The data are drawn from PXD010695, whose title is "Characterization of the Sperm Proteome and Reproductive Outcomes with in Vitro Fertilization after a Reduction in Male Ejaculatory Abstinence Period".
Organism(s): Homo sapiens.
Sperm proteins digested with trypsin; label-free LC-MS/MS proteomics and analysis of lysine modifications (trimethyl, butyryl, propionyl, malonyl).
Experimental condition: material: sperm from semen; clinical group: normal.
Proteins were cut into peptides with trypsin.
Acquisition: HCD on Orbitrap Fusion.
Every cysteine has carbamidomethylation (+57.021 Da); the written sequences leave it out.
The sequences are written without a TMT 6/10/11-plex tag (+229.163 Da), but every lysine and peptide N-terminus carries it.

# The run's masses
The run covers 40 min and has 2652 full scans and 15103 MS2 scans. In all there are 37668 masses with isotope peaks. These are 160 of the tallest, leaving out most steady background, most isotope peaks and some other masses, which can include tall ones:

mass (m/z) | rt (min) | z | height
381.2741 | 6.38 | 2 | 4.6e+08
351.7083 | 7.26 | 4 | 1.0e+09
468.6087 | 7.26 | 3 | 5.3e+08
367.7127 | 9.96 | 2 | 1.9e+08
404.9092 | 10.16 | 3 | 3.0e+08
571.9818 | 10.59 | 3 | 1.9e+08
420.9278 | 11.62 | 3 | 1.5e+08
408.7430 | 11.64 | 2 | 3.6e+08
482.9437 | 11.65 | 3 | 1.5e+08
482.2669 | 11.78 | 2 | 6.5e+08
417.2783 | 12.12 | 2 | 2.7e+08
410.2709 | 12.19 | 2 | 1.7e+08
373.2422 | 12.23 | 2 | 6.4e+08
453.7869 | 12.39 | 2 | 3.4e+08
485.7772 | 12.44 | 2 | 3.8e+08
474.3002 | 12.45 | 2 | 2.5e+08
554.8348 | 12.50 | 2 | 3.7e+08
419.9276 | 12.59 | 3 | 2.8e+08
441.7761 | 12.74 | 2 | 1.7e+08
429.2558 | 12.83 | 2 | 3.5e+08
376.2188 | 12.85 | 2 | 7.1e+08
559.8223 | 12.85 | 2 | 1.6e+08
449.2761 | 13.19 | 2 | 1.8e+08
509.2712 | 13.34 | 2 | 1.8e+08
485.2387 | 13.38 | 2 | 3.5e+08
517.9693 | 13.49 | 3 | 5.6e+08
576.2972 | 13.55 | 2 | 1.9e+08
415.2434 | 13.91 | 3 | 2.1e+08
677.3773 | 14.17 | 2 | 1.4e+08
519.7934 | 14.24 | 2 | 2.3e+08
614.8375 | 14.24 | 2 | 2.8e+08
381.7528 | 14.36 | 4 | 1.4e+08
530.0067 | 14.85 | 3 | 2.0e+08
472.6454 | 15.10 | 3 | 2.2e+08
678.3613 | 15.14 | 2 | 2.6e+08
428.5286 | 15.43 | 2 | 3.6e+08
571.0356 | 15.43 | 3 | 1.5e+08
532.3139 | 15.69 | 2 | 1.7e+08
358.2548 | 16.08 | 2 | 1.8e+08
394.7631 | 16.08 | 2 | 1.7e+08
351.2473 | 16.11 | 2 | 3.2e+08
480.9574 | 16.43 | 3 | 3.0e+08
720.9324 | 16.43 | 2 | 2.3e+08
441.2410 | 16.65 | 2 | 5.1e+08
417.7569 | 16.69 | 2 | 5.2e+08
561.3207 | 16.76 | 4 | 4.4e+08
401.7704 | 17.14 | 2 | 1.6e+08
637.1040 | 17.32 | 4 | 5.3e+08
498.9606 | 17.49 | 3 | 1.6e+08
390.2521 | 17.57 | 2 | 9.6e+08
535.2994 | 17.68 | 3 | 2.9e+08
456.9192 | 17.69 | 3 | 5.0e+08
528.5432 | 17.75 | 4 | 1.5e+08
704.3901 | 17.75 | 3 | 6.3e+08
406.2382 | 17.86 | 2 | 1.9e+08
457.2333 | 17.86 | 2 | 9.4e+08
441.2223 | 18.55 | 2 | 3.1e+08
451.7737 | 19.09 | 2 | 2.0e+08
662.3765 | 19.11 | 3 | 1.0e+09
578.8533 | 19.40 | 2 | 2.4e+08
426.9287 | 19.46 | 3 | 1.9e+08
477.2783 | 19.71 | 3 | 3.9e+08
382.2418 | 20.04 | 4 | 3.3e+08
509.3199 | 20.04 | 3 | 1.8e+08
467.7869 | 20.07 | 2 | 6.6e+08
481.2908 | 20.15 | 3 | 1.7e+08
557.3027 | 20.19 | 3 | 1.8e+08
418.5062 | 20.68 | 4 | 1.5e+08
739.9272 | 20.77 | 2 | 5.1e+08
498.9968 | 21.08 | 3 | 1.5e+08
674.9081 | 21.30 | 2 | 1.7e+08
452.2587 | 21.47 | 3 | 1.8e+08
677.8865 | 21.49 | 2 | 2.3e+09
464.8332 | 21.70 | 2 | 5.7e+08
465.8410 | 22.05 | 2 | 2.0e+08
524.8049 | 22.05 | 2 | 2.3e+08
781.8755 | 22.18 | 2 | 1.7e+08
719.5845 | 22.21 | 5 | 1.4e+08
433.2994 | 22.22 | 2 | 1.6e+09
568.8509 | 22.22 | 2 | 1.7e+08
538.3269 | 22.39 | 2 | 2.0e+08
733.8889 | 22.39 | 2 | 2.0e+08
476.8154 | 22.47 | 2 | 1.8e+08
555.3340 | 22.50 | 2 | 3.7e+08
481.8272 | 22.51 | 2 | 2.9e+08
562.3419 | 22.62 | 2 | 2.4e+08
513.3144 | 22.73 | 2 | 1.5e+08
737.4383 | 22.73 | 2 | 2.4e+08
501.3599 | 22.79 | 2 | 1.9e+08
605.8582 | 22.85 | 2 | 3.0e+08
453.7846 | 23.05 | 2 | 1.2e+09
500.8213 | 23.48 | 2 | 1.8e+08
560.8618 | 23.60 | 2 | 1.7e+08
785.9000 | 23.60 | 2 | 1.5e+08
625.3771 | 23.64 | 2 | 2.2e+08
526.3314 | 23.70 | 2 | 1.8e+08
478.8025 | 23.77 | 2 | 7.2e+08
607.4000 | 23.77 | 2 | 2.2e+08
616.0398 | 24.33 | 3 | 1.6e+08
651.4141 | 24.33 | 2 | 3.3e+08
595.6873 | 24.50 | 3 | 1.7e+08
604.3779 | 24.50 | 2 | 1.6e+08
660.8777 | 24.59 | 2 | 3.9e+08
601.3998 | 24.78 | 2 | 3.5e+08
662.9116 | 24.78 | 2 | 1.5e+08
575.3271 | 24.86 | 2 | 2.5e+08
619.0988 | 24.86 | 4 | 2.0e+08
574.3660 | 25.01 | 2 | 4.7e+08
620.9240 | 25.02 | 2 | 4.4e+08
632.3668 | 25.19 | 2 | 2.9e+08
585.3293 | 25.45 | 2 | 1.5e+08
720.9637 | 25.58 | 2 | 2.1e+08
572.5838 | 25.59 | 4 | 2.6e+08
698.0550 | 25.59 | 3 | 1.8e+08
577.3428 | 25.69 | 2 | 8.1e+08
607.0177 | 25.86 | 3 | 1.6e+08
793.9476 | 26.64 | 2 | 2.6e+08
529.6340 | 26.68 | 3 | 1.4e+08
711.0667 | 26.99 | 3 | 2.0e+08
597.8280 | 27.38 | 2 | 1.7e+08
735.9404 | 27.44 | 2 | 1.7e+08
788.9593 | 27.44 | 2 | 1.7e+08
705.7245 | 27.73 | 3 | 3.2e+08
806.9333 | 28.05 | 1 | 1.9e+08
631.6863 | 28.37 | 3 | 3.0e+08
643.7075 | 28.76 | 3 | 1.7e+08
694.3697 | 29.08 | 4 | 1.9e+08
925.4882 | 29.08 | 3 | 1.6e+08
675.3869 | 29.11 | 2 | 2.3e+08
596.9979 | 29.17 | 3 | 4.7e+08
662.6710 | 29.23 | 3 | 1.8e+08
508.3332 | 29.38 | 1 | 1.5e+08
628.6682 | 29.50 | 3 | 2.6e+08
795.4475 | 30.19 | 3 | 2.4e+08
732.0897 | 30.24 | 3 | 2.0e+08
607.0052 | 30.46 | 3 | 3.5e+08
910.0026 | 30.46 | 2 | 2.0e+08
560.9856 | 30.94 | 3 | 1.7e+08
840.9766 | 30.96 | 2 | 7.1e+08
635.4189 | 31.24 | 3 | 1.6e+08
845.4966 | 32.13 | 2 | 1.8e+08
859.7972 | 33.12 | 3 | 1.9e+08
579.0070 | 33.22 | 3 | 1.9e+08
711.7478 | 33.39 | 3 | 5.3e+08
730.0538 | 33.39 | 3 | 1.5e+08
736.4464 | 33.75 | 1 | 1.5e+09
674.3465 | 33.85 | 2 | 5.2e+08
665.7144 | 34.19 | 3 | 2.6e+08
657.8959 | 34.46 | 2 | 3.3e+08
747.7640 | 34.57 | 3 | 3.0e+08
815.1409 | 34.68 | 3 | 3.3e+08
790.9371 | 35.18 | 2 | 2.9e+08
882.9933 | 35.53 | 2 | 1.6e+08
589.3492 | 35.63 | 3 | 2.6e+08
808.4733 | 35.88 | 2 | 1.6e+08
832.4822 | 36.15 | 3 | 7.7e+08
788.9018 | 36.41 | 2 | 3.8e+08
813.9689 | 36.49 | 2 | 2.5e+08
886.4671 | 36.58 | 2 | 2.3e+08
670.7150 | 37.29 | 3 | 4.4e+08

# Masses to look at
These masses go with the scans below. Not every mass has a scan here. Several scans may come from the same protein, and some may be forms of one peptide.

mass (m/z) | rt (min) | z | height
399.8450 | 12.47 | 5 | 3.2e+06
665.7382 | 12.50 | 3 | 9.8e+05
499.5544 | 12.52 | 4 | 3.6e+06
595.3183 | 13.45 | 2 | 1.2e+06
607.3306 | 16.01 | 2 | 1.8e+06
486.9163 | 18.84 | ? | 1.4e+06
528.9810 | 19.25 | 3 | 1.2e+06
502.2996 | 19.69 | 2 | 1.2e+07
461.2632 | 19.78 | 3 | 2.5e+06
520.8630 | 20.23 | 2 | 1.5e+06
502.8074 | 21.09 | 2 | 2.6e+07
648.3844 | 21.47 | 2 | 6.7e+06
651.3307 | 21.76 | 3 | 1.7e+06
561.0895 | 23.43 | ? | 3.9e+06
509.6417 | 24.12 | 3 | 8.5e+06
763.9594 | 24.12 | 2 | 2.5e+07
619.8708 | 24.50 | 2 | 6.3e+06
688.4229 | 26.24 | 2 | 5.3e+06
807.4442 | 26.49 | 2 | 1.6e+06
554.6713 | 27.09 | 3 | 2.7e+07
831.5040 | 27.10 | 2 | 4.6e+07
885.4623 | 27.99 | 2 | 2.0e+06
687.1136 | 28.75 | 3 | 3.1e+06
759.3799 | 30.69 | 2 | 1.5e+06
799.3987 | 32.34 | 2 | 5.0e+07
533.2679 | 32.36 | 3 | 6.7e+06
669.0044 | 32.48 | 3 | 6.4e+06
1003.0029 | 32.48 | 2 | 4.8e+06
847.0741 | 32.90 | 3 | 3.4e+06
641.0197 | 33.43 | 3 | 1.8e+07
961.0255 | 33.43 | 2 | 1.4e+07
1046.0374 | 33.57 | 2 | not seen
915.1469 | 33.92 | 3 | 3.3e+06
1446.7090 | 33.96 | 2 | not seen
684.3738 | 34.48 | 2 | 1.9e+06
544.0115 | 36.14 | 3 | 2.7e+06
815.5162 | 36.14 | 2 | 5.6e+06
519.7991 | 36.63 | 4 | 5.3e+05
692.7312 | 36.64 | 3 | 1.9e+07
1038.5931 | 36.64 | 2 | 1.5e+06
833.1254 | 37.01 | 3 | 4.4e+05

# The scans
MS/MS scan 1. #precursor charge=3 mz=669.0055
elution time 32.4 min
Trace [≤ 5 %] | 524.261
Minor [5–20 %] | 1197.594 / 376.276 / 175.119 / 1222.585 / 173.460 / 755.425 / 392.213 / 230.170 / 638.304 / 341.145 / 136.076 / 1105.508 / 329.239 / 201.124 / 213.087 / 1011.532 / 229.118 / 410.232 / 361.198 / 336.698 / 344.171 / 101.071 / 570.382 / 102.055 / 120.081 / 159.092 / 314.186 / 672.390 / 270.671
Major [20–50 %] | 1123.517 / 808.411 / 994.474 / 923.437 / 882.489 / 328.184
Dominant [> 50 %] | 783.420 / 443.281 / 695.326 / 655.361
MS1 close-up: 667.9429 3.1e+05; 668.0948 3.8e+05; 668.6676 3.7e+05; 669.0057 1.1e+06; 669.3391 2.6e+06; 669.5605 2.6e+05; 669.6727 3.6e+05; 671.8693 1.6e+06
Assignments:
175.119	y1
361.198	y2
524.261	y3
638.304	y4
695.326	y5
808.411	y6
923.437	y7
994.474	y8
1123.517	y9
1222.585	y10
329.239	b1
443.281	b2
655.361	b4
783.420	b5
882.489	b6
1011.532	b7
1197.594	b9
344.171	y2-17
1105.508	y9-18
755.425	a5
201.124	internal VE-28
213.087	internal PD
229.118	internal VE
341.145	internal PDQ
101.071	Imm-Q
102.055	Imm-E
136.076	Imm-Y
159.092	Imm-W
230.170	tag ion
Likeliest peptide: VNPDQVEADIGNYWR
Estimated probability: 99%

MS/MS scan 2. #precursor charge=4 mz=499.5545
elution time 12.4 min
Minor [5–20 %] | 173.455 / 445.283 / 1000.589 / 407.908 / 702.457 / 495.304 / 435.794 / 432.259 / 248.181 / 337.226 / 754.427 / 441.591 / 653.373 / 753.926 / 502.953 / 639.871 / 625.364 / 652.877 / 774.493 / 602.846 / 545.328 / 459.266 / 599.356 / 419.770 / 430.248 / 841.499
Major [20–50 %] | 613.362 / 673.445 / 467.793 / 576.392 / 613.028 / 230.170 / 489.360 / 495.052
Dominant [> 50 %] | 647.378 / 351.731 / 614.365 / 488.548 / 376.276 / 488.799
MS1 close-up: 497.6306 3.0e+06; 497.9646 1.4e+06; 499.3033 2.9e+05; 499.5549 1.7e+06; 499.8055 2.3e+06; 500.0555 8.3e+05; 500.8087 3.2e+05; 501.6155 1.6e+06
Assignments:
376.276	y1
489.360	y2
576.392	y3
673.445	y4
337.226	y4(2+)
774.493	y5
1000.589	y7
647.378	y9(2+)
702.457	b2
351.731	b2(2+)
407.908	b6(3+)
441.591	b7(3+)
753.926	b9(2+)
502.953	b9(3+)
602.846	b6-17(2+)
652.877	b7-18(2+)
653.373	b7-17(2+)
495.052	precursor-18(4+)
230.170	tag ion
495.304	precursor-18(4+) M+1
754.427	b9(2+) M+1
Likeliest peptide: KDHRPETPSIK
Estimated probability: 99%

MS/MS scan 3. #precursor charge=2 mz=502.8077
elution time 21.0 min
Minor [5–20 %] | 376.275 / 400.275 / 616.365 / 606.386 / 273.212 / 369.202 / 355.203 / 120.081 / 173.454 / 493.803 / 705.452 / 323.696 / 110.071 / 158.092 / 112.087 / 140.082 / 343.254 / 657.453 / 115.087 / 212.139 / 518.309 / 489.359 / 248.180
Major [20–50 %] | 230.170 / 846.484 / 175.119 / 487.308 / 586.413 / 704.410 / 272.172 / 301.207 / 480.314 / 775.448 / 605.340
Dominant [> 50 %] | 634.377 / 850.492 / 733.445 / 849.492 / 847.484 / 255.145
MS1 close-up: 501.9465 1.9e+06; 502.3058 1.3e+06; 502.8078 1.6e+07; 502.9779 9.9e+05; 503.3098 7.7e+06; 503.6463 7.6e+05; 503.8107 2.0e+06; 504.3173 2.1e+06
Assignments:
175.119	y1
272.172	y2
518.309	y4
605.340	y5
704.410	y6
301.207	b1
400.275	b2
487.308	b3
634.377	b4
733.445	b5
158.092	y1-17
255.145	y2-17
616.365	b4-18
273.212	a1
705.452	a5
493.803	precursor-18(2+)
112.087	Imm-R-17
120.081	Imm-F
230.170	tag ion
Likeliest peptide: AVSFVPR
Estimated probability: 99%

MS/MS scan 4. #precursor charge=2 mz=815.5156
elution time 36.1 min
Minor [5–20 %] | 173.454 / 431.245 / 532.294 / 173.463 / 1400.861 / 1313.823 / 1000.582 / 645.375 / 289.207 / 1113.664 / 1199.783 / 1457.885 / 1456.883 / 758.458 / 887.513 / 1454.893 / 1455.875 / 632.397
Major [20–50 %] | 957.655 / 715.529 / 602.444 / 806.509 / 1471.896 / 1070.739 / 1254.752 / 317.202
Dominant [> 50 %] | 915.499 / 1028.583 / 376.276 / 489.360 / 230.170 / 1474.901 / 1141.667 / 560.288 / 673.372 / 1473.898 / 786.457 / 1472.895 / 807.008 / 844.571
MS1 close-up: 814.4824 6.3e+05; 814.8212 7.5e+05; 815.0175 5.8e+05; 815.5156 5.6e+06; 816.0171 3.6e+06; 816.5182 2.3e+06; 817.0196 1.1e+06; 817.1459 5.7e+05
Assignments:
376.276	y1
489.360	y2
602.444	y3
715.529	y4
844.571	y5
957.655	y6
1070.739	y7
1199.783	y8
1313.823	y9
317.202	b1
431.245	b2
560.288	b3
673.372	b4
786.457	b5
915.499	b6
1028.583	b7
1141.667	b8
1254.752	b9
289.207	a1
532.294	a3
645.375	a4
758.458	a5
1000.582	a7
806.509	precursor-18(2+)
807.008	precursor-17(2+)
230.170	tag ion
Likeliest peptide: SNELLELILK
Estimated probability: 99%

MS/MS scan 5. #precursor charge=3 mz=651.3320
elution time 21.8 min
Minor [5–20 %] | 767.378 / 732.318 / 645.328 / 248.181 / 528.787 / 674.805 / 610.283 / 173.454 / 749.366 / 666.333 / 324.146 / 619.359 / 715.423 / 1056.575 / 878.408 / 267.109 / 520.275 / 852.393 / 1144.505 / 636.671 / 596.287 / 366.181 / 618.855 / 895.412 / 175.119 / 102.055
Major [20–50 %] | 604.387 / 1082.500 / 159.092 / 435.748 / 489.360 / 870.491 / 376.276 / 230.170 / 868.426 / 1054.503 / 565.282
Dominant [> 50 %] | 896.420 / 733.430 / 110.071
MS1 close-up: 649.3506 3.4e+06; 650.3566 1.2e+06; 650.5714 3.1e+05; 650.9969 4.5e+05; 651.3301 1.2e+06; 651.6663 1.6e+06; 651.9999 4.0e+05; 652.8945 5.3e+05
Assignments:
376.276	y1
489.360	y2
604.387	y3
733.430	y4
870.491	y5
435.748	y5(2+)
1056.575	y6
528.787	y6(2+)
565.282	b3
666.333	b4
767.378	b5
896.420	b6
1082.500	b7
610.283	b8(2+)
674.805	b9(2+)
732.318	b10(2+)
715.423	y4-18
520.275	y6-17(2+)
749.366	b5-18
878.408	b6-18
868.426	a6
1054.503	a7
645.328	precursor-18(3+)
267.109	internal HE
324.146	internal WH
102.055	Imm-E
110.071	Imm-H
159.092	Imm-W
230.170	tag ion
Likeliest peptide: GYDTTEWHEDLK
Estimated probability: 99%

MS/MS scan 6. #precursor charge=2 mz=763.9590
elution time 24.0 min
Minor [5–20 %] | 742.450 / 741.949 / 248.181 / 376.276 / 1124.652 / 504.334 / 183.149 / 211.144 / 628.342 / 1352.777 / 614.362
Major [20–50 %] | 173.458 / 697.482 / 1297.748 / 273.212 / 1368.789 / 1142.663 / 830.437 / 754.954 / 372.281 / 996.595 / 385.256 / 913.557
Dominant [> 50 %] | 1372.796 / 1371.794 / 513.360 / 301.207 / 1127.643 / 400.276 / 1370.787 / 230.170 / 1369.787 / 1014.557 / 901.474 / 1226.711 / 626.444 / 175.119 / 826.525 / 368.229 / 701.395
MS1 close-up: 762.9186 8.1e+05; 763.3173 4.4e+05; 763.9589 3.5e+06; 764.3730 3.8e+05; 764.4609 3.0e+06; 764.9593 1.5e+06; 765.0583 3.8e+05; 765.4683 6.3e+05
Assignments:
175.119	y1
385.256	y3
614.362	y5
701.395	y6
830.437	y7
901.474	y8
1014.557	y9
1127.643	y10
1226.711	y11
301.207	b1
400.276	b2
513.360	b3
626.444	b4
697.482	b5
826.525	b6
913.557	b7
1142.663	b9
368.229	y3-17
996.595	b8-18
1124.652	b9-18
273.212	a1
372.281	a2
754.954	precursor-18(2+)
183.149	internal PI-28
211.144	internal PI
230.170	tag ion
Likeliest peptide: AVLIAESTQPIR
Estimated probability: 99%

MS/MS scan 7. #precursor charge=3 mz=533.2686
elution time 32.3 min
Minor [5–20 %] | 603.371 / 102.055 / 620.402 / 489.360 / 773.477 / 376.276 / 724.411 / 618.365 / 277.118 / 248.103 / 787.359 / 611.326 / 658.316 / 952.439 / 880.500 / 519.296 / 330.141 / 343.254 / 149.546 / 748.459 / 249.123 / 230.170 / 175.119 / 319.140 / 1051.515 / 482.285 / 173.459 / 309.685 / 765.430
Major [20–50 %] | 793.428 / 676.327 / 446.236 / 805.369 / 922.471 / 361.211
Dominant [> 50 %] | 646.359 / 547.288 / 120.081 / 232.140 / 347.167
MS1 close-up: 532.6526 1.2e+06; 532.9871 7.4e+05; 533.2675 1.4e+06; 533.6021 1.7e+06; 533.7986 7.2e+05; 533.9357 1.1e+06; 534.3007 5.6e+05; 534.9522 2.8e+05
Assignments:
175.119	y1
232.140	y2
347.167	y3
446.236	y4
676.327	y6
805.369	y7
952.439	y8
361.211	b1
547.288	b2
646.359	b3
793.428	b4
922.471	b5
1051.515	b6
330.141	y3-17
658.316	y6-18
787.359	y7-18
519.296	a2
618.365	a3
765.430	a4
249.123	internal FE-28
277.118	internal FE
102.055	Imm-E
120.081	Imm-F
230.170	tag ion
Likeliest peptide: MWVFEETVN[Deamidated]GR
Estimated probability: 99%

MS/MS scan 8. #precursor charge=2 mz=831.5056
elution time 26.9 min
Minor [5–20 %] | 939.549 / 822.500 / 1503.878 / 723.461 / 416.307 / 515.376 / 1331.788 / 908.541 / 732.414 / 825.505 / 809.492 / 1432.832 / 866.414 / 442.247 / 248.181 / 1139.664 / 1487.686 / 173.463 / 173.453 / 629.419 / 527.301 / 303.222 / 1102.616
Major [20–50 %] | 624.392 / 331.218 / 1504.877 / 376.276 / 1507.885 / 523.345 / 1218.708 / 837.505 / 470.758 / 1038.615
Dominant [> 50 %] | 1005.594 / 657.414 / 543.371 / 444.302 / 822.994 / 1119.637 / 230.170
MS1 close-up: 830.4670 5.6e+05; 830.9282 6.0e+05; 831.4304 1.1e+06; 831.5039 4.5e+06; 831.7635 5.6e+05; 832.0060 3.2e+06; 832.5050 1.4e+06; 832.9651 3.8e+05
Assignments:
376.276	y1
523.345	y2
624.392	y3
723.461	y4
837.505	y5
908.541	y6
1005.594	y7
1119.637	y8
1218.708	y9
1331.788	y10
331.218	b1
444.302	b2
543.371	b3
657.414	b4
825.505	b6
939.549	b7
1038.615	b8
1139.664	b9
1102.616	y8-17
303.222	a1
416.307	a2
515.376	a3
629.419	a4
822.500	precursor-18(2+)
822.994	precursor-17(2+)
230.170	tag ion
Likeliest peptide: TLVNPANVTFK
Estimated probability: 99%

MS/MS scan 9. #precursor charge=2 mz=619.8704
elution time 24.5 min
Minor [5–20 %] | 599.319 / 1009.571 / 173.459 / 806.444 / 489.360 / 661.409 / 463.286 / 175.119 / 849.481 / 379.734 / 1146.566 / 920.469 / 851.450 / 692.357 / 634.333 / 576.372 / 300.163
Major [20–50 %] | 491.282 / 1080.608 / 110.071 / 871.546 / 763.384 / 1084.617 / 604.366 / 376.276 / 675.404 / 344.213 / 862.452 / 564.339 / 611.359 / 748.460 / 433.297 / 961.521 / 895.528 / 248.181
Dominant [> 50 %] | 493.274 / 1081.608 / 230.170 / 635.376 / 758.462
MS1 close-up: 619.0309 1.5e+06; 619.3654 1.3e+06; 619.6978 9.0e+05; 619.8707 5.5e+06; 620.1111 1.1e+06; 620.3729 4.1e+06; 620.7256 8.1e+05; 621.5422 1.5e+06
Assignments:
376.276	y1
433.297	y2
564.339	y3
635.376	y4
748.460	y5
895.528	y6
344.213	b1
491.282	b2
604.366	b3
675.404	b4
806.444	b5
463.286	a2
576.372	a3
611.359	precursor-17(2+)
230.170	tag ion
Likeliest peptide: NFIAMGK
Estimated probability: 99%

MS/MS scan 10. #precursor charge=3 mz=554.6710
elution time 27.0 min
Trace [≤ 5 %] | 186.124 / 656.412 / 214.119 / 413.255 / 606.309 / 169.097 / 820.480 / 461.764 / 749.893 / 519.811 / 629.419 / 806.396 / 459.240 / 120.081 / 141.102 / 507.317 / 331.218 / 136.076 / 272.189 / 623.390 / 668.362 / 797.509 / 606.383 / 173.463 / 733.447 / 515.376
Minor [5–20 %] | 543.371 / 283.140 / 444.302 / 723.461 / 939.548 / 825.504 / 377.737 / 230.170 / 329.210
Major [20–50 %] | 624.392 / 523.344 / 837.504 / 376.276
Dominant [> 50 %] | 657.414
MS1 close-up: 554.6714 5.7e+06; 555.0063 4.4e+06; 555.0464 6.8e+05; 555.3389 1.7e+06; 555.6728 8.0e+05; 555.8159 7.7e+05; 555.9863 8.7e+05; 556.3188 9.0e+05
Same neutral mass as scan 8, in a different charge state and at about the same time. Shared peaks include that scan's b4, b6, b7, y1, y2, y3, y4 and y5.
Assignments:
376.276	y1
523.344	y2
624.392	y3
723.461	y4
837.504	y5
331.218	b1
444.302	b2
543.371	b3
657.414	b4
825.504	b6
939.548	b7
606.383	y3-18
820.480	y5-17
515.376	a3
629.419	a4
797.509	a6
141.102	internal PA-28
169.097	internal PA
186.124	internal VN-28
214.119	internal VN
283.140	internal NPA
120.081	Imm-F
230.170	tag ion
Likeliest peptide: TLVNPANVTFK
Estimated probability: 99%

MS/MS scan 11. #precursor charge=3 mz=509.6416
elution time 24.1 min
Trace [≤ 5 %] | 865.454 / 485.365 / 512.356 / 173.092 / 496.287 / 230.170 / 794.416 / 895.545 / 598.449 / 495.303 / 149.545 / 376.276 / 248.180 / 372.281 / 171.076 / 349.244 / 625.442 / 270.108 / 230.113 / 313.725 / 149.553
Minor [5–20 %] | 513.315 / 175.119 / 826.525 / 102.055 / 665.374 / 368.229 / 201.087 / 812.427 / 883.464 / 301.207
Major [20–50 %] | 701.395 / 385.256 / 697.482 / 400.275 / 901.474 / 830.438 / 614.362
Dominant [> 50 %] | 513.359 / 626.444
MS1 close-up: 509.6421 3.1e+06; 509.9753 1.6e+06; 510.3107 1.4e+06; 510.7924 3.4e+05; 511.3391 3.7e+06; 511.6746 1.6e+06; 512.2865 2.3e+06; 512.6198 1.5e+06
Same neutral mass as scan 6, at another charge and at about the same time. Recurring here: that scan's b5, b6, y1, y3, y5, y6, y7 and y8.
Assignments:
175.119	y1
385.256	y3
513.315	y4
614.362	y5
701.395	y6
830.438	y7
901.474	y8
301.207	b1
400.275	b2
513.359	b3
626.444	b4
697.482	b5
826.525	b6
368.229	y3-17
495.303	y4-18
496.287	y4-17
812.427	y7-18
883.464	y8-18
895.545	b7-18
372.281	a2
485.365	a3
598.449	a4
173.092	internal AE-28
201.087	internal AE
230.113	internal TQ
102.055	Imm-E
230.170	tag ion
Likeliest peptide: AVLIAESTQPIR
Estimated probability: 99%

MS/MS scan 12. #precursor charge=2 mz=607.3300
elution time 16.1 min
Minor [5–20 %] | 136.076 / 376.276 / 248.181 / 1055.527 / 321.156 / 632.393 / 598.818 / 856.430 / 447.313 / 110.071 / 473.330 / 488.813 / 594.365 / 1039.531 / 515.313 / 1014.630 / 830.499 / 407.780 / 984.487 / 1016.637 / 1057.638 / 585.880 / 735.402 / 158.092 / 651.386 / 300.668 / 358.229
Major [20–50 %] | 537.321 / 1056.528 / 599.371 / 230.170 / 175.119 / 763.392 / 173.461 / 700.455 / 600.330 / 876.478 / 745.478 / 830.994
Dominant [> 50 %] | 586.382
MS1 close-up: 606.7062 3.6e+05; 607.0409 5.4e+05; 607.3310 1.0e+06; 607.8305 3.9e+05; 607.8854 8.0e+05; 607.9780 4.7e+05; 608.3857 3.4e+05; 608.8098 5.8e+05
Assignments:
175.119	y1
856.430	y6
358.229	b1
600.330	b3
763.392	b4
876.478	b5
1039.531	b6
158.092	y1-17
321.156	y2-17
735.402	a4
598.818	precursor-17(2+)
136.076	Imm-Y
230.170	tag ion
Likeliest peptide: QNQYIYR
Estimated probability: 99%

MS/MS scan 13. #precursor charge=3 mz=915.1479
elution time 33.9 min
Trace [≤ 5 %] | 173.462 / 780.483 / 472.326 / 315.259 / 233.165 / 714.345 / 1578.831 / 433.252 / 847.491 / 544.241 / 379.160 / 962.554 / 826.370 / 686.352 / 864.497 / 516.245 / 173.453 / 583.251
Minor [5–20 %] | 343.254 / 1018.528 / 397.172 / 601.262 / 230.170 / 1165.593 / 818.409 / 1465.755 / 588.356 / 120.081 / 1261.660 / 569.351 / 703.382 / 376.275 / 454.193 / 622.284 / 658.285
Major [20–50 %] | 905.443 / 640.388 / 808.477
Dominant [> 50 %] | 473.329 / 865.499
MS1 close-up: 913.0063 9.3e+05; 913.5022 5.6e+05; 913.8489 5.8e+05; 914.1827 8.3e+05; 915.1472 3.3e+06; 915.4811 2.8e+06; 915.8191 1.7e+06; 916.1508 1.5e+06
Assignments:
376.275	y1
473.329	y2
588.356	y3
703.382	y4
818.409	y5
905.443	y6
1018.528	y7
1165.593	y8
343.254	b1
569.351	b3
640.388	b4
808.477	b6
865.499	b7
962.554	b8
1261.660	b11
1465.755	b13
1578.831	b14
686.352	y4-17
847.491	b7-18
315.259	a1
780.483	a6
397.172	internal PPSD
544.241	internal PPSDF
601.262	internal PPSDFG
120.081	Imm-F
230.170	tag ion
Likeliest peptide: IPEAPAGPPSDFGLFLSDDDPK
Estimated probability: 99%

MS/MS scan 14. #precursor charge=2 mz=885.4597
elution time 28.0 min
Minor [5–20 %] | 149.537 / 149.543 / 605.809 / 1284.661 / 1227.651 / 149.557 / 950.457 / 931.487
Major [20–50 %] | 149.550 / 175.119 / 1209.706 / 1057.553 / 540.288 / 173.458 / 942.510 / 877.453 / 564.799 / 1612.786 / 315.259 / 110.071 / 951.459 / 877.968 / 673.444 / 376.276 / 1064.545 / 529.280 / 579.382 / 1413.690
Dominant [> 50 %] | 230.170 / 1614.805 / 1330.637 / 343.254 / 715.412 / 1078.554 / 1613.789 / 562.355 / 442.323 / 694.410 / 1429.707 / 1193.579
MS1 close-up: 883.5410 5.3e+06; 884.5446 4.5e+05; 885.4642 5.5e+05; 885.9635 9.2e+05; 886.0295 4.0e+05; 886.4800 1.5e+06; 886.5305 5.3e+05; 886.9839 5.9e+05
Assignments:
175.119	y1
950.457	b5
230.170	tag ion
Likeliest peptide: QENYWLIQYQR
Estimated probability: 60%

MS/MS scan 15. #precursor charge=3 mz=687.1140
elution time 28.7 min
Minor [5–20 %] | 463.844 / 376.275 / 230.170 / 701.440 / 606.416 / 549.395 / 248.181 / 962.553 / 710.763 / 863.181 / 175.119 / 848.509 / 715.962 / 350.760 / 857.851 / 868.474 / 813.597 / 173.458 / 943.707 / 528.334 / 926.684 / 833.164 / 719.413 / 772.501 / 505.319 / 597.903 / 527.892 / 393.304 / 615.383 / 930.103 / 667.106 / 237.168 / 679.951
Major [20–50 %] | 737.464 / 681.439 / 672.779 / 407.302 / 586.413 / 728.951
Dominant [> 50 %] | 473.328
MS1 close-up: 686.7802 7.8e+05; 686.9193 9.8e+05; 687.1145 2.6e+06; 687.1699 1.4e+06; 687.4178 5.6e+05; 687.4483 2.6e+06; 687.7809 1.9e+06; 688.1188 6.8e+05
Assignments:
376.275	y1
505.319	y2
701.440	y4
679.951	b6(2+)
681.439	precursor-17(3+)
230.170	tag ion
Likeliest peptide: EVKVKSPVEK
Estimated probability: 25%

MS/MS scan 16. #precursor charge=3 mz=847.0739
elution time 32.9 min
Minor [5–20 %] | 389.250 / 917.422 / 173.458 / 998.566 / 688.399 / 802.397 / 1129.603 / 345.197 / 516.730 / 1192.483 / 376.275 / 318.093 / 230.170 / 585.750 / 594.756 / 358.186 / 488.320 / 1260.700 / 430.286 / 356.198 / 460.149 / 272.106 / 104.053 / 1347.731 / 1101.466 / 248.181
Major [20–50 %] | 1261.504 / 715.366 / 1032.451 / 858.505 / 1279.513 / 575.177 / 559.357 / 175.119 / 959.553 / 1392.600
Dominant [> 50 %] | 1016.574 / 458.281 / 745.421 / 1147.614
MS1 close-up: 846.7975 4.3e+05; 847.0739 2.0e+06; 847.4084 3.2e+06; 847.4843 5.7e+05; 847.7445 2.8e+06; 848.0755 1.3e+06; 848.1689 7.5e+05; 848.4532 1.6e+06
Assignments:
175.119	y1
389.250	y3
488.320	y4
559.357	y5
688.399	y6
745.421	y7
858.505	y8
959.553	y9
1016.574	y10
1147.614	y11
1260.700	y12
1347.731	y13
345.197	b1
458.281	b2
715.366	b4
802.397	b5
917.422	b6
1032.451	b7
1192.483	b8
1279.513	b9
1392.600	b10
998.566	y10-18
1129.603	y11-18
1261.504	b9-18
430.286	a2
318.093	internal SDD
460.149	internal PCSD
575.177	internal PCSDD
104.053	Imm-M
230.170	tag ion
Likeliest peptide: DIPCSDDCSLMGTLGEAVTIR
Estimated probability: 99%

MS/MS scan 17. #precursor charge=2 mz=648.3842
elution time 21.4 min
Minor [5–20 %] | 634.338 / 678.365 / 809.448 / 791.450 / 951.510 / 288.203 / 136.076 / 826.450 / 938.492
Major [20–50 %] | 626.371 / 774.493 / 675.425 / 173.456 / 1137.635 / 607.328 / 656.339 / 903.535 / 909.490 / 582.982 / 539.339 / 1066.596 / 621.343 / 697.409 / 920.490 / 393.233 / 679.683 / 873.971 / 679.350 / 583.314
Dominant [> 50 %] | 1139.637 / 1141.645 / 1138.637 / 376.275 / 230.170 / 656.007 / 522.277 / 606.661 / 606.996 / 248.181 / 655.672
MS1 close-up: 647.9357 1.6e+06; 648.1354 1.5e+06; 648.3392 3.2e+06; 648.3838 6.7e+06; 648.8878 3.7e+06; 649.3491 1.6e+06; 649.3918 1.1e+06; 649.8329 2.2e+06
Assignments:
376.275	y1
675.425	y4
774.493	y5
903.535	y6
393.233	b1
522.277	b2
621.343	b3
678.365	b4
791.450	b5
920.490	b6
136.076	Imm-Y
230.170	tag ion
Likeliest peptide: YEVGLEK
Estimated probability: 99%

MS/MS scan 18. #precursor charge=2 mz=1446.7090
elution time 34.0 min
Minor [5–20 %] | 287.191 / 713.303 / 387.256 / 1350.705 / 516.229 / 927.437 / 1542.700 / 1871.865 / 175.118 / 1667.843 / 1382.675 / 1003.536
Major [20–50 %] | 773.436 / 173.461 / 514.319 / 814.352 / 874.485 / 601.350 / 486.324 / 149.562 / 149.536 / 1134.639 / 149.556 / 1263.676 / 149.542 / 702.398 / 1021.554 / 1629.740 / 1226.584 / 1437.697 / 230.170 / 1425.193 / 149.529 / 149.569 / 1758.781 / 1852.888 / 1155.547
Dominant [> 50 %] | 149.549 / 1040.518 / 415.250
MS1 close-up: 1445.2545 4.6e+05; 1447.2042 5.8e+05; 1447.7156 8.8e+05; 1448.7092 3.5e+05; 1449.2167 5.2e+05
Assignments:
175.118	y1
713.303	y6
814.352	y7
927.437	y8
1040.518	y9
1155.547	y10
1226.584	y11
1382.675	y13
1542.700	y14
1629.740	y15
1758.781	y16
1871.865	y17
287.191	b1
415.250	b2
514.319	b3
601.350	b4
702.398	b5
773.436	b6
874.485	b7
1021.554	b8
1134.639	b9
1263.676	b10
1350.705	b11
1852.888	b16
1003.536	b8-18
387.256	a2
486.324	a3
1437.697	precursor-18(2+)
230.170	tag ion
Likeliest peptide: GQVSTATFLESCGVADLITTCYGGR
Estimated probability: 99%

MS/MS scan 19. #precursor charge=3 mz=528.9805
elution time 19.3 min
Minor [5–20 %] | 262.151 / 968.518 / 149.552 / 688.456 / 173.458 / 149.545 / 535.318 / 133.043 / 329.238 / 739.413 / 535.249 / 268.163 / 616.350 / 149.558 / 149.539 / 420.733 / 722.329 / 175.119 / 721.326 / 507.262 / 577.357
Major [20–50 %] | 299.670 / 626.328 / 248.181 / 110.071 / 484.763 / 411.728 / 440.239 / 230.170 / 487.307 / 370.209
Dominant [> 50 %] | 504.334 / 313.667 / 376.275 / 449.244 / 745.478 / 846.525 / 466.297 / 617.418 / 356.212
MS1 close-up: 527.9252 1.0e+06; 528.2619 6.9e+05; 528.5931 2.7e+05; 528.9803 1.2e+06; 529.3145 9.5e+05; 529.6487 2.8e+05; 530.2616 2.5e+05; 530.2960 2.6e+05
Assignments:
376.275	y1
504.334	y2
617.418	y3
688.456	y4
745.478	y5
846.525	y6
329.238	b1
466.297	b2
626.328	b3
313.667	b3(2+)
739.413	b4
370.209	b4(2+)
420.733	b5(2+)
449.244	b6(2+)
968.518	b7
484.763	b7(2+)
487.307	y2-17
411.728	b5-18(2+)
440.239	b6-18(2+)
110.071	Imm-H
133.043	Imm-C(cam)
230.170	tag ion
Likeliest peptide: VHCITGALQK
Estimated probability: 99%

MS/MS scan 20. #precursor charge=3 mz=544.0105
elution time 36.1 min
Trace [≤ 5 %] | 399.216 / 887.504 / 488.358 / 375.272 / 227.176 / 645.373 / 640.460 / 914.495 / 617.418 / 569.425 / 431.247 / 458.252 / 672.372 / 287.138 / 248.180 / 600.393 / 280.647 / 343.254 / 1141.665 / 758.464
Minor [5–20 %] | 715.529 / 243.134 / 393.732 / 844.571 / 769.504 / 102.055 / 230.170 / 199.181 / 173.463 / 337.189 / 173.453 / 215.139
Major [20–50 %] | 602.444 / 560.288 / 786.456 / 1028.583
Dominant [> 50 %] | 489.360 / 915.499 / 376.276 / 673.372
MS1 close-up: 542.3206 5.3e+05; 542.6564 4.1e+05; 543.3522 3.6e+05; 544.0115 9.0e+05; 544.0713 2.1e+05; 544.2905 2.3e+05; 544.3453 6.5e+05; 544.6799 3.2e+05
The same neutral mass as scan 4, in a different charge state and at about the same time. Shared peaks include that scan's b6, b7, b8, y1, y2, y3, y4 and y5.
Assignments:
376.276	y1
489.360	y2
602.444	y3
715.529	y4
844.571	y5
600.393	y8(2+)
431.247	b2
560.288	b3
673.372	b4
786.456	b5
915.499	b6
1028.583	b7
1141.665	b8
645.373	a4
758.464	a5
887.504	a6
199.181	internal LL-28
215.139	internal EL-28
227.176	internal LL
243.134	internal EL
102.055	Imm-E
230.170	tag ion
Likeliest peptide: SNELLELILK
Estimated probability: 99%

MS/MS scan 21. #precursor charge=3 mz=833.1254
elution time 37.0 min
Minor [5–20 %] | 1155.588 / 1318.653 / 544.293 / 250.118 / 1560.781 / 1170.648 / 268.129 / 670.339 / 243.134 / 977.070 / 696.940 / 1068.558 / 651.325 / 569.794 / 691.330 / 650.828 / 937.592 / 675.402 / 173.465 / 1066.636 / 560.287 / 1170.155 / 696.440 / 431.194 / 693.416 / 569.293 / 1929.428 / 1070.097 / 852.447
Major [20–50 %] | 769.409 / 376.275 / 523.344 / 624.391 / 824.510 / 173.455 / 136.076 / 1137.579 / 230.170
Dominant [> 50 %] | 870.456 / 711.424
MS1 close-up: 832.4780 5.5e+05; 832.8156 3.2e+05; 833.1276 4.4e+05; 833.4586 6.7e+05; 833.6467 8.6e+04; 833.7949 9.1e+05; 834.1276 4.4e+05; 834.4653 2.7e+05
Assignments:
376.275	y1
523.344	y2
624.391	y3
711.424	y4
824.510	y5
937.592	y6
1066.636	y7
670.339	b3
769.409	b4
870.456	b5
1068.558	b7
1155.588	b8
1318.653	b9
1560.781	b11
693.416	y4-18
852.447	b5-18
1137.579	b8-18
243.134	internal LE
691.330	internal PTSYLE
136.076	Imm-Y
230.170	tag ion
Likeliest peptide: YNYVTPTSYLELISTFK
Estimated probability: 99%

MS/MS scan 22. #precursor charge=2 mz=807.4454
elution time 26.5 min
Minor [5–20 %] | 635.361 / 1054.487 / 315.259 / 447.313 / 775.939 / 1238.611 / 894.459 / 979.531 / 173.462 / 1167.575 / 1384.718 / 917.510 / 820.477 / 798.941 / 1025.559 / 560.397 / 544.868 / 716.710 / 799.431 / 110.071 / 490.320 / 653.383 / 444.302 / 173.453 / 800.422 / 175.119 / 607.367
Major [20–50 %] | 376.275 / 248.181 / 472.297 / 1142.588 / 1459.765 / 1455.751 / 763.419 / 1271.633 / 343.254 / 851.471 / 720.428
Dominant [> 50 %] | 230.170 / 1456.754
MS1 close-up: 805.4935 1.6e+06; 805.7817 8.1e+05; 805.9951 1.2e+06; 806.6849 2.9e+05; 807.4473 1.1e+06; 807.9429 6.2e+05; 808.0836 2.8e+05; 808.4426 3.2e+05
Assignments:
376.275	y1
447.313	y2
560.397	y3
720.428	y4
851.471	y5
979.531	y6
1142.588	y7
1271.633	y8
343.254	b1
472.297	b2
635.361	b3
763.419	b4
894.459	b5
1054.487	b6
1167.575	b7
1238.611	b8
315.259	a1
444.302	a2
607.367	a3
230.170	tag ion
Likeliest peptide: LEYQMCLAK
Estimated probability: 99%

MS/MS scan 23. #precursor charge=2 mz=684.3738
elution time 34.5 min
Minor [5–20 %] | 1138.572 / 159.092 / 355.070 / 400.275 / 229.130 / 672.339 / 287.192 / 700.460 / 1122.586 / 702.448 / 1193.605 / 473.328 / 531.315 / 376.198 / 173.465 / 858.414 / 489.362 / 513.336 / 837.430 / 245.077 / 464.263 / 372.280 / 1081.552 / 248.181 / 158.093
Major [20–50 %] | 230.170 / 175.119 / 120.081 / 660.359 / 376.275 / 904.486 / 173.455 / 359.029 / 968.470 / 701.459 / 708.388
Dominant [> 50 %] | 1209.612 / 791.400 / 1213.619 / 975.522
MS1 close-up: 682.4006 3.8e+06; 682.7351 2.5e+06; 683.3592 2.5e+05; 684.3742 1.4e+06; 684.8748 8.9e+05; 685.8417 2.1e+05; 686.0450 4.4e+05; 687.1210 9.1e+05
Assignments:
175.119	y1
464.263	y4
708.388	y6
837.430	y7
968.470	y8
1081.552	y9
287.192	b1
400.275	b2
531.315	b3
660.359	b4
791.400	b5
904.486	b6
975.522	b7
1122.586	b8
158.093	y1-17
229.130	y2-17
376.198	y3-17
372.280	a2
120.081	Imm-F
230.170	tag ion
Likeliest peptide: GLMEMIAFAR
Estimated probability: 99%

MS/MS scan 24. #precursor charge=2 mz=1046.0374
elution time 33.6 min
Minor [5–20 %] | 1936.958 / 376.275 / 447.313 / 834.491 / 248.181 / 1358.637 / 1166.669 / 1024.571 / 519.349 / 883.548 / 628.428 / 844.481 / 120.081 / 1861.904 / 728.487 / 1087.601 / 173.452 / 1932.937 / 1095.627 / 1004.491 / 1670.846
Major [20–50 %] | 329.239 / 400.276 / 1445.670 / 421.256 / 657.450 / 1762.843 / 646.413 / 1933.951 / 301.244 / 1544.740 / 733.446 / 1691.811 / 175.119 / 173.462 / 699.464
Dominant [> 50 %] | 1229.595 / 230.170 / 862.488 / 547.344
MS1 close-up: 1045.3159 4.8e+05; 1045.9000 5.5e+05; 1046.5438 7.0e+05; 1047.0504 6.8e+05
Assignments:
175.119	y1
421.256	y3
1004.491	y8
1229.595	y11
1358.637	y12
1445.670	y13
1544.740	y14
1691.811	y15
1762.843	y16
329.239	b1
400.276	b2
547.344	b3
646.413	b4
733.446	b5
862.488	b6
1087.601	b9
844.481	b6-18
301.244	a1
519.349	a3
834.491	a6
120.081	Imm-F
230.170	tag ion
Likeliest peptide: VAFVSEPGAFSYADFVR
Estimated probability: 99%

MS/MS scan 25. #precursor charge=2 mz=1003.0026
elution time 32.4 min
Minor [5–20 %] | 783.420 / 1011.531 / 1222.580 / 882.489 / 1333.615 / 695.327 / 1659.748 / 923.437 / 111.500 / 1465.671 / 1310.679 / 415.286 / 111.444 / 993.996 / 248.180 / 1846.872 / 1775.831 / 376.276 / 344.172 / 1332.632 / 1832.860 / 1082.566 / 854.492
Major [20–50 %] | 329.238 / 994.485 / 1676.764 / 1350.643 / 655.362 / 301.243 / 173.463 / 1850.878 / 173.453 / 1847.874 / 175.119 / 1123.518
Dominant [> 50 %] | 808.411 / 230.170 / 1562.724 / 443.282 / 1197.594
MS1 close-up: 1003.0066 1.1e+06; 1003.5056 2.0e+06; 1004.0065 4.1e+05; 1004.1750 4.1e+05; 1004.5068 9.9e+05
The same neutral mass as scan 1, in a different charge state and at about the same time. The peaks in common include scan 1's b7, b9, y1, y5, y6, y7, y9 and y10.
Assignments:
175.119	y1
695.327	y5
808.411	y6
923.437	y7
1123.518	y9
1222.580	y10
1350.643	y11
1465.671	y12
1562.724	y13
1676.764	y14
329.238	b1
443.282	b2
655.362	b4
783.420	b5
882.489	b6
1011.531	b7
1082.566	b8
1197.594	b9
1310.679	b10
344.172	y2-17
1332.632	y11-18
1333.615	y11-17
1659.748	y14-17
301.243	a1
415.286	a2
854.492	a6
993.996	precursor-18(2+)
230.170	tag ion
Likeliest peptide: VNPDQVEADIGNYWR
Estimated probability: 99%

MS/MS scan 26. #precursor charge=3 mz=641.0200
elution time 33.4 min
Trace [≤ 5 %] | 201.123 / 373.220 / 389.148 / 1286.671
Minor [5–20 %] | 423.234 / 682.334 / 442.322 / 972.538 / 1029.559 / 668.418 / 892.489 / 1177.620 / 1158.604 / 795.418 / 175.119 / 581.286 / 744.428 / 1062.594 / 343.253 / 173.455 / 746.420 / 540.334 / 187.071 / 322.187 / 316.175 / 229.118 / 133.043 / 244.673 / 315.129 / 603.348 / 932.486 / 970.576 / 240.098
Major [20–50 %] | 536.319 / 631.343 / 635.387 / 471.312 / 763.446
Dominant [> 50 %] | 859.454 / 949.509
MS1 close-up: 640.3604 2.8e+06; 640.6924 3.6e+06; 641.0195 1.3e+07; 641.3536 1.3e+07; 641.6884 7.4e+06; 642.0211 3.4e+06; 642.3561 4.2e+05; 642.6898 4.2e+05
Assignments:
175.119	y1
322.187	y2
423.234	y3
536.319	y4
635.387	y5
763.446	y6
892.489	y7
949.509	y8
1062.594	y9
1177.620	y10
343.253	b1
471.312	b2
631.343	b3
744.428	b4
859.454	b5
972.538	b6
1029.559	b7
1158.604	b8
1286.671	b9
746.420	y6-17
373.220	y6-18(2+)
932.486	y8-17
603.348	a3
187.071	internal GE
201.123	internal LD-28
229.118	internal LD
315.129	internal GEQ
389.148	internal CLD
133.043	Imm-C(cam)
Likeliest peptide: IQCLDLGEQVLTFR
Estimated probability: 99%

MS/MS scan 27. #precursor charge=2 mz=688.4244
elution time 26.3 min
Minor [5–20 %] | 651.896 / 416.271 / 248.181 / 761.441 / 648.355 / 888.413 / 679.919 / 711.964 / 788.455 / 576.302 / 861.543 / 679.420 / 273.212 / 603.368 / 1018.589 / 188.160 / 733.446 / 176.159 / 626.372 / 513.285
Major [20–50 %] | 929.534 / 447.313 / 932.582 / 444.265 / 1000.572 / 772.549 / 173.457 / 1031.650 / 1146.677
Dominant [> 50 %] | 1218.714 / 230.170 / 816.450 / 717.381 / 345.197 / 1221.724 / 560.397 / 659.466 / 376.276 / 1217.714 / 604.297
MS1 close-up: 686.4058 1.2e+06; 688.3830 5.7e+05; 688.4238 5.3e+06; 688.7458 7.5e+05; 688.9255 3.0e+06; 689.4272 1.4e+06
Assignments:
376.276	y1
447.313	y2
560.397	y3
659.466	y4
772.549	y5
932.582	y6
1031.650	y7
345.197	b1
444.265	b2
604.297	b3
717.381	b4
816.450	b5
929.534	b6
1000.572	b7
416.271	a2
576.302	a3
788.455	a5
679.420	precursor-18(2+)
230.170	tag ion
679.919	precursor-18(2+) M+1
Likeliest peptide: DVCIVLAK
Estimated probability: 99%

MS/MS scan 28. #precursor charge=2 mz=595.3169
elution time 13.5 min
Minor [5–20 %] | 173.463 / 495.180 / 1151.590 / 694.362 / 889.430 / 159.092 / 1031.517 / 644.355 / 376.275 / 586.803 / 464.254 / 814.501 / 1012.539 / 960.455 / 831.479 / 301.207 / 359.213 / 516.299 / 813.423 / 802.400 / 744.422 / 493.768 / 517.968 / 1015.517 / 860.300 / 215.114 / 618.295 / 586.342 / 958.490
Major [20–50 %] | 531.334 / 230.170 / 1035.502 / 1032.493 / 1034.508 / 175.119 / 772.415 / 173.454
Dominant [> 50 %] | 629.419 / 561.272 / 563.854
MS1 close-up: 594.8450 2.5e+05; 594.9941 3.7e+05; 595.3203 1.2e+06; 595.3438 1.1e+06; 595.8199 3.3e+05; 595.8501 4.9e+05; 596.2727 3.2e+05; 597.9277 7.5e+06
Assignments:
175.119	y1
802.400	y6
889.430	y7
301.207	b1
516.299	b3
644.355	b4
772.415	b5
958.490	b6
1015.517	b7
215.114	y2-17
744.422	a5
586.803	precursor-17(2+)
159.092	Imm-W
230.170	tag ion
Likeliest peptide: ASQQQWGR
Estimated probability: 99%

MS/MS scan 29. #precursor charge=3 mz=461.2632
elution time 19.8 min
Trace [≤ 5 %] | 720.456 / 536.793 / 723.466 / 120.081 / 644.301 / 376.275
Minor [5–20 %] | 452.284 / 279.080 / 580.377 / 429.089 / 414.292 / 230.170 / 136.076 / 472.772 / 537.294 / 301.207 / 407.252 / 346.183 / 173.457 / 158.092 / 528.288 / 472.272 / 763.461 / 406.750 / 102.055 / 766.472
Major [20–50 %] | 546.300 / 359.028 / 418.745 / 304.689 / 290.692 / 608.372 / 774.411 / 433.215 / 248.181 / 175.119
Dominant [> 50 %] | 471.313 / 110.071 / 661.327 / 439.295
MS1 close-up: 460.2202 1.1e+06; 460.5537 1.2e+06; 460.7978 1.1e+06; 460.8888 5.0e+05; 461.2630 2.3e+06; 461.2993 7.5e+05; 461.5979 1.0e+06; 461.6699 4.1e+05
Assignments:
175.119	y1
346.183	y3
433.215	y4
546.300	y5
661.327	y6
774.411	y7
301.207	b1
414.292	b2
471.313	b3
608.372	b4
304.689	b4(2+)
418.745	b6(2+)
158.092	y1-17
528.288	y5-18
644.301	y6-17
580.377	a4
110.071	Imm-H
230.170	tag ion
Likeliest peptide: ALGHLDLSGNR
Estimated probability: 99%

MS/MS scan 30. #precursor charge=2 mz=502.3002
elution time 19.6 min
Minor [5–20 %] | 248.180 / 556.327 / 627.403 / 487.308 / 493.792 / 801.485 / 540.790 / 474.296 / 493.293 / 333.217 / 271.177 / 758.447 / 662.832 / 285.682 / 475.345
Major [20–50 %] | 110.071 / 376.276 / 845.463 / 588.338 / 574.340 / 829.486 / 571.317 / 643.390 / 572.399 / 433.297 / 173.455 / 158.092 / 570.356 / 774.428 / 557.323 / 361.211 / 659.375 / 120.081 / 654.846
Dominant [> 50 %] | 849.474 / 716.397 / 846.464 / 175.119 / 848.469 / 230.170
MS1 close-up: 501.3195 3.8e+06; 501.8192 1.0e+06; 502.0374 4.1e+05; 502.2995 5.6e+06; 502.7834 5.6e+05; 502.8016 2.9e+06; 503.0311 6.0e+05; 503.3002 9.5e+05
Assignments:
175.119	y1
643.390	y6
361.211	b1
474.296	b2
588.338	b3
659.375	b4
716.397	b5
829.486	b6
158.092	y1-17
271.177	y2-17
571.317	b3-17
333.217	a1
801.485	a6
493.293	precursor-18(2+)
493.792	precursor-17(2+)
230.170	tag ion
Likeliest peptide: MINAGLR
Estimated probability: 99%

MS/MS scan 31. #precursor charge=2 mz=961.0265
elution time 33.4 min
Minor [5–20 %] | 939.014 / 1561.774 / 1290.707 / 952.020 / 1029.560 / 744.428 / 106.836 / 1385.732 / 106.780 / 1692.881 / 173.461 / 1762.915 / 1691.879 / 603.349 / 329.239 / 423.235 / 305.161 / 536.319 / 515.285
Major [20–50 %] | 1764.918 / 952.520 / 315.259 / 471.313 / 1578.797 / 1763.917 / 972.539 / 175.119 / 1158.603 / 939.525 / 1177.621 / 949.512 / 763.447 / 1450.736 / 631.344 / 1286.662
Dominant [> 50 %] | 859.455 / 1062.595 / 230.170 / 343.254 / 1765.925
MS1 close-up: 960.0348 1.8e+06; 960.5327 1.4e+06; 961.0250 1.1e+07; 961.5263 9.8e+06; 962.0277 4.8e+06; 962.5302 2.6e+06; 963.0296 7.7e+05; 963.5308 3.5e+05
The same neutral mass as scan 26, in a different charge state and at about the same time. The peaks in common include scan 26's b9, y1, y3, y4, y6, y8, y9 and y10.
Assignments:
175.119	y1
423.235	y3
536.319	y4
763.447	y6
949.512	y8
1062.595	y9
1177.621	y10
1290.707	y11
1450.736	y12
1578.797	y13
343.254	b1
471.313	b2
631.344	b3
744.428	b4
859.455	b5
972.539	b6
1029.560	b7
1158.603	b8
1286.662	b9
1385.732	b10
305.161	y2-17
1561.774	y13-17
315.259	a1
603.349	a3
952.020	precursor-18(2+)
952.520	precursor-17(2+)
230.170	tag ion
Likeliest peptide: IQCLDLGEQVLTFR
Estimated probability: 99%

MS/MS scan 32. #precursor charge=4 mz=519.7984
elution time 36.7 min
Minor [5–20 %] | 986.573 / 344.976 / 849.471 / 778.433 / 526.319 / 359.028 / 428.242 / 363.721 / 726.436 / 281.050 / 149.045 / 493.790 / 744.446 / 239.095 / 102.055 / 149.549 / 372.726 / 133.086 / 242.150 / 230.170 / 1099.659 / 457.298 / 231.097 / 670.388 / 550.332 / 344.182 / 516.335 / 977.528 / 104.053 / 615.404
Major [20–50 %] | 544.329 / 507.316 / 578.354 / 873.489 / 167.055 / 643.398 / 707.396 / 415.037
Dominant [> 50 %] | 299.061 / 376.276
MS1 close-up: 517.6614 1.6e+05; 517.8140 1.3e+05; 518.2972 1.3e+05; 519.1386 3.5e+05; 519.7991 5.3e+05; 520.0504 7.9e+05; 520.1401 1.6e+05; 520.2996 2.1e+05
Assignments:
376.276	y1
507.316	y2
578.354	y3
707.396	y4
778.433	y5
849.471	y6
977.528	y7
457.298	b3
544.329	b4
643.398	b5
744.446	b6
873.489	b7
986.573	b8
1099.659	b9
526.319	b4-18
726.436	b6-18
516.335	a4
615.404	a5
231.097	internal TE
242.150	internal IQ
344.182	internal TEL
102.055	Imm-E
104.053	Imm-M
230.170	tag ion
Likeliest peptide: VAGSVTELIQAAEAMK
Estimated probability: 99%

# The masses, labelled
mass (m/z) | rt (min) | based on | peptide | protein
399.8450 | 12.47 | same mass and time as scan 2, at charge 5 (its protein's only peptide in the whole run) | KDHRPETPSIK | PSD3 (rests on one peptide)
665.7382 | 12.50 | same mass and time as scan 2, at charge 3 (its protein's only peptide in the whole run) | KDHRPETPSIK | PSD3 (rests on one peptide)
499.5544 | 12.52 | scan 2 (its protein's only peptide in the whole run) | KDHRPETPSIK | PSD3 (rests on one peptide)
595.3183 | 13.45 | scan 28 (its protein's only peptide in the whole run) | ASQQQWGR | STK33 (rests on one peptide)
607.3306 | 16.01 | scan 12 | QNQYIYR | NUP210L
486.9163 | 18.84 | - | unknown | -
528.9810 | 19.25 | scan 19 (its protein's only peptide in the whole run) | VHCITGALQK | THADA (rests on one peptide)
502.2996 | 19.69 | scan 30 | MINAGLR | DNAH7
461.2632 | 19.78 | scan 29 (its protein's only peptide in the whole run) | ALGHLDLSGNR | LRG1 (rests on one peptide)
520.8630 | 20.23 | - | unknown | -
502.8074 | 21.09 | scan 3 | AVSFVPR | DNAH7
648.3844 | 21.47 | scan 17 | YEVGLEK | DNAH7
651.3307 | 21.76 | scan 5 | GYDTTEWHEDLK | DNAH7
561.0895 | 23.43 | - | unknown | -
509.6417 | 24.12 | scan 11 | AVLIAESTQPIR | NUP210L
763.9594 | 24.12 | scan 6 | AVLIAESTQPIR | NUP210L
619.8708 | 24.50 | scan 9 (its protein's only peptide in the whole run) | NFIAMGK | BAIAP2 (rests on one peptide)
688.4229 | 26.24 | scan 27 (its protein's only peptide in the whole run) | DVCIVLAK | CHMP3 (rests on one peptide)
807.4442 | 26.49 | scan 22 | LEYQMCLAK | LRSAM1
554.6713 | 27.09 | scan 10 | TLVNPANVTFK | LYPLA1
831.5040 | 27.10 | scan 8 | TLVNPANVTFK | LYPLA1
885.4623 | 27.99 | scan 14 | QENYWLIQYQR (uncertain) | LRSAM1, if the peptide is right
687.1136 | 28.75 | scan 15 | EVKVKSPVEK (only a guess) | -
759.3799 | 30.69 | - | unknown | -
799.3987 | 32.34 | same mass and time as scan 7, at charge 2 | MWVFEETVN[Deamidated]GR | GPD1L
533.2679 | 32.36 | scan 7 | MWVFEETVN[Deamidated]GR | GPD1L
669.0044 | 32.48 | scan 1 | VNPDQVEADIGNYWR | DNAH7
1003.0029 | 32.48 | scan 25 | VNPDQVEADIGNYWR | DNAH7
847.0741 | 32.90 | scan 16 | DIPCSDDCSLMGTLGEAVTIR | DNAH7
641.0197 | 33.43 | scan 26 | IQCLDLGEQVLTFR | NUP210L
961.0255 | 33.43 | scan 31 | IQCLDLGEQVLTFR | NUP210L
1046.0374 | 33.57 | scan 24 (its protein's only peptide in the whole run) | VAFVSEPGAFSYADFVR | JMJD4 (rests on one peptide)
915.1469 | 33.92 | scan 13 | IPEAPAGPPSDFGLFLSDDDPK | TLN1
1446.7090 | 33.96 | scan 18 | GQVSTATFLESCGVADLITTCYGGR | GPD1L
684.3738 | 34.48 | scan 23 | GLMEMIAFAR | GPD1L
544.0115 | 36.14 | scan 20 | SNELLELILK | DNAH7
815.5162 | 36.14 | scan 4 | SNELLELILK | DNAH7
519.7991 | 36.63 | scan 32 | VAGSVTELIQAAEAMK | TLN1
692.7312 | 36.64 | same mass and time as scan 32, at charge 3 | VAGSVTELIQAAEAMK | TLN1
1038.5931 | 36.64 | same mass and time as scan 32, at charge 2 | VAGSVTELIQAAEAMK | TLN1
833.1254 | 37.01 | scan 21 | YNYVTPTSYLELISTFK | DNAH7

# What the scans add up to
- Scans 1, 3, 4, 5, 16, 17, 20, 21, 25 and 30: 8 peptides of Dynein axonemal heavy chain 7 (DNAH7, Q8WXX0). These scans cover residues 436-442, 791-805, 1046-1055, 1283-1289, 2370-2381, 2555-2571, 2588-2594 and 2941-2961 of its 4024 residues.
- Scans 6, 11, 12, 26 and 31: 3 peptides of Nuclear pore membrane glycoprotein 210-like (NUP210L, Q5VU65). These scans cover residues 92-103 and 714-734 of its 1888 residues.
- Scans 7, 18 and 23: 3 peptides of Glycerol-3-phosphate dehydrogenase 1-like protein (GPD1L, Q8N335). These scans cover residues 40-50, 233-242 and 247-271 of its 351 residues.
- Scans 13 and 32: 2 peptides of Talin-1 (TLN1, Q9Y490). These scans cover residues 36-57 and 2276-2291 of its 2541 residues.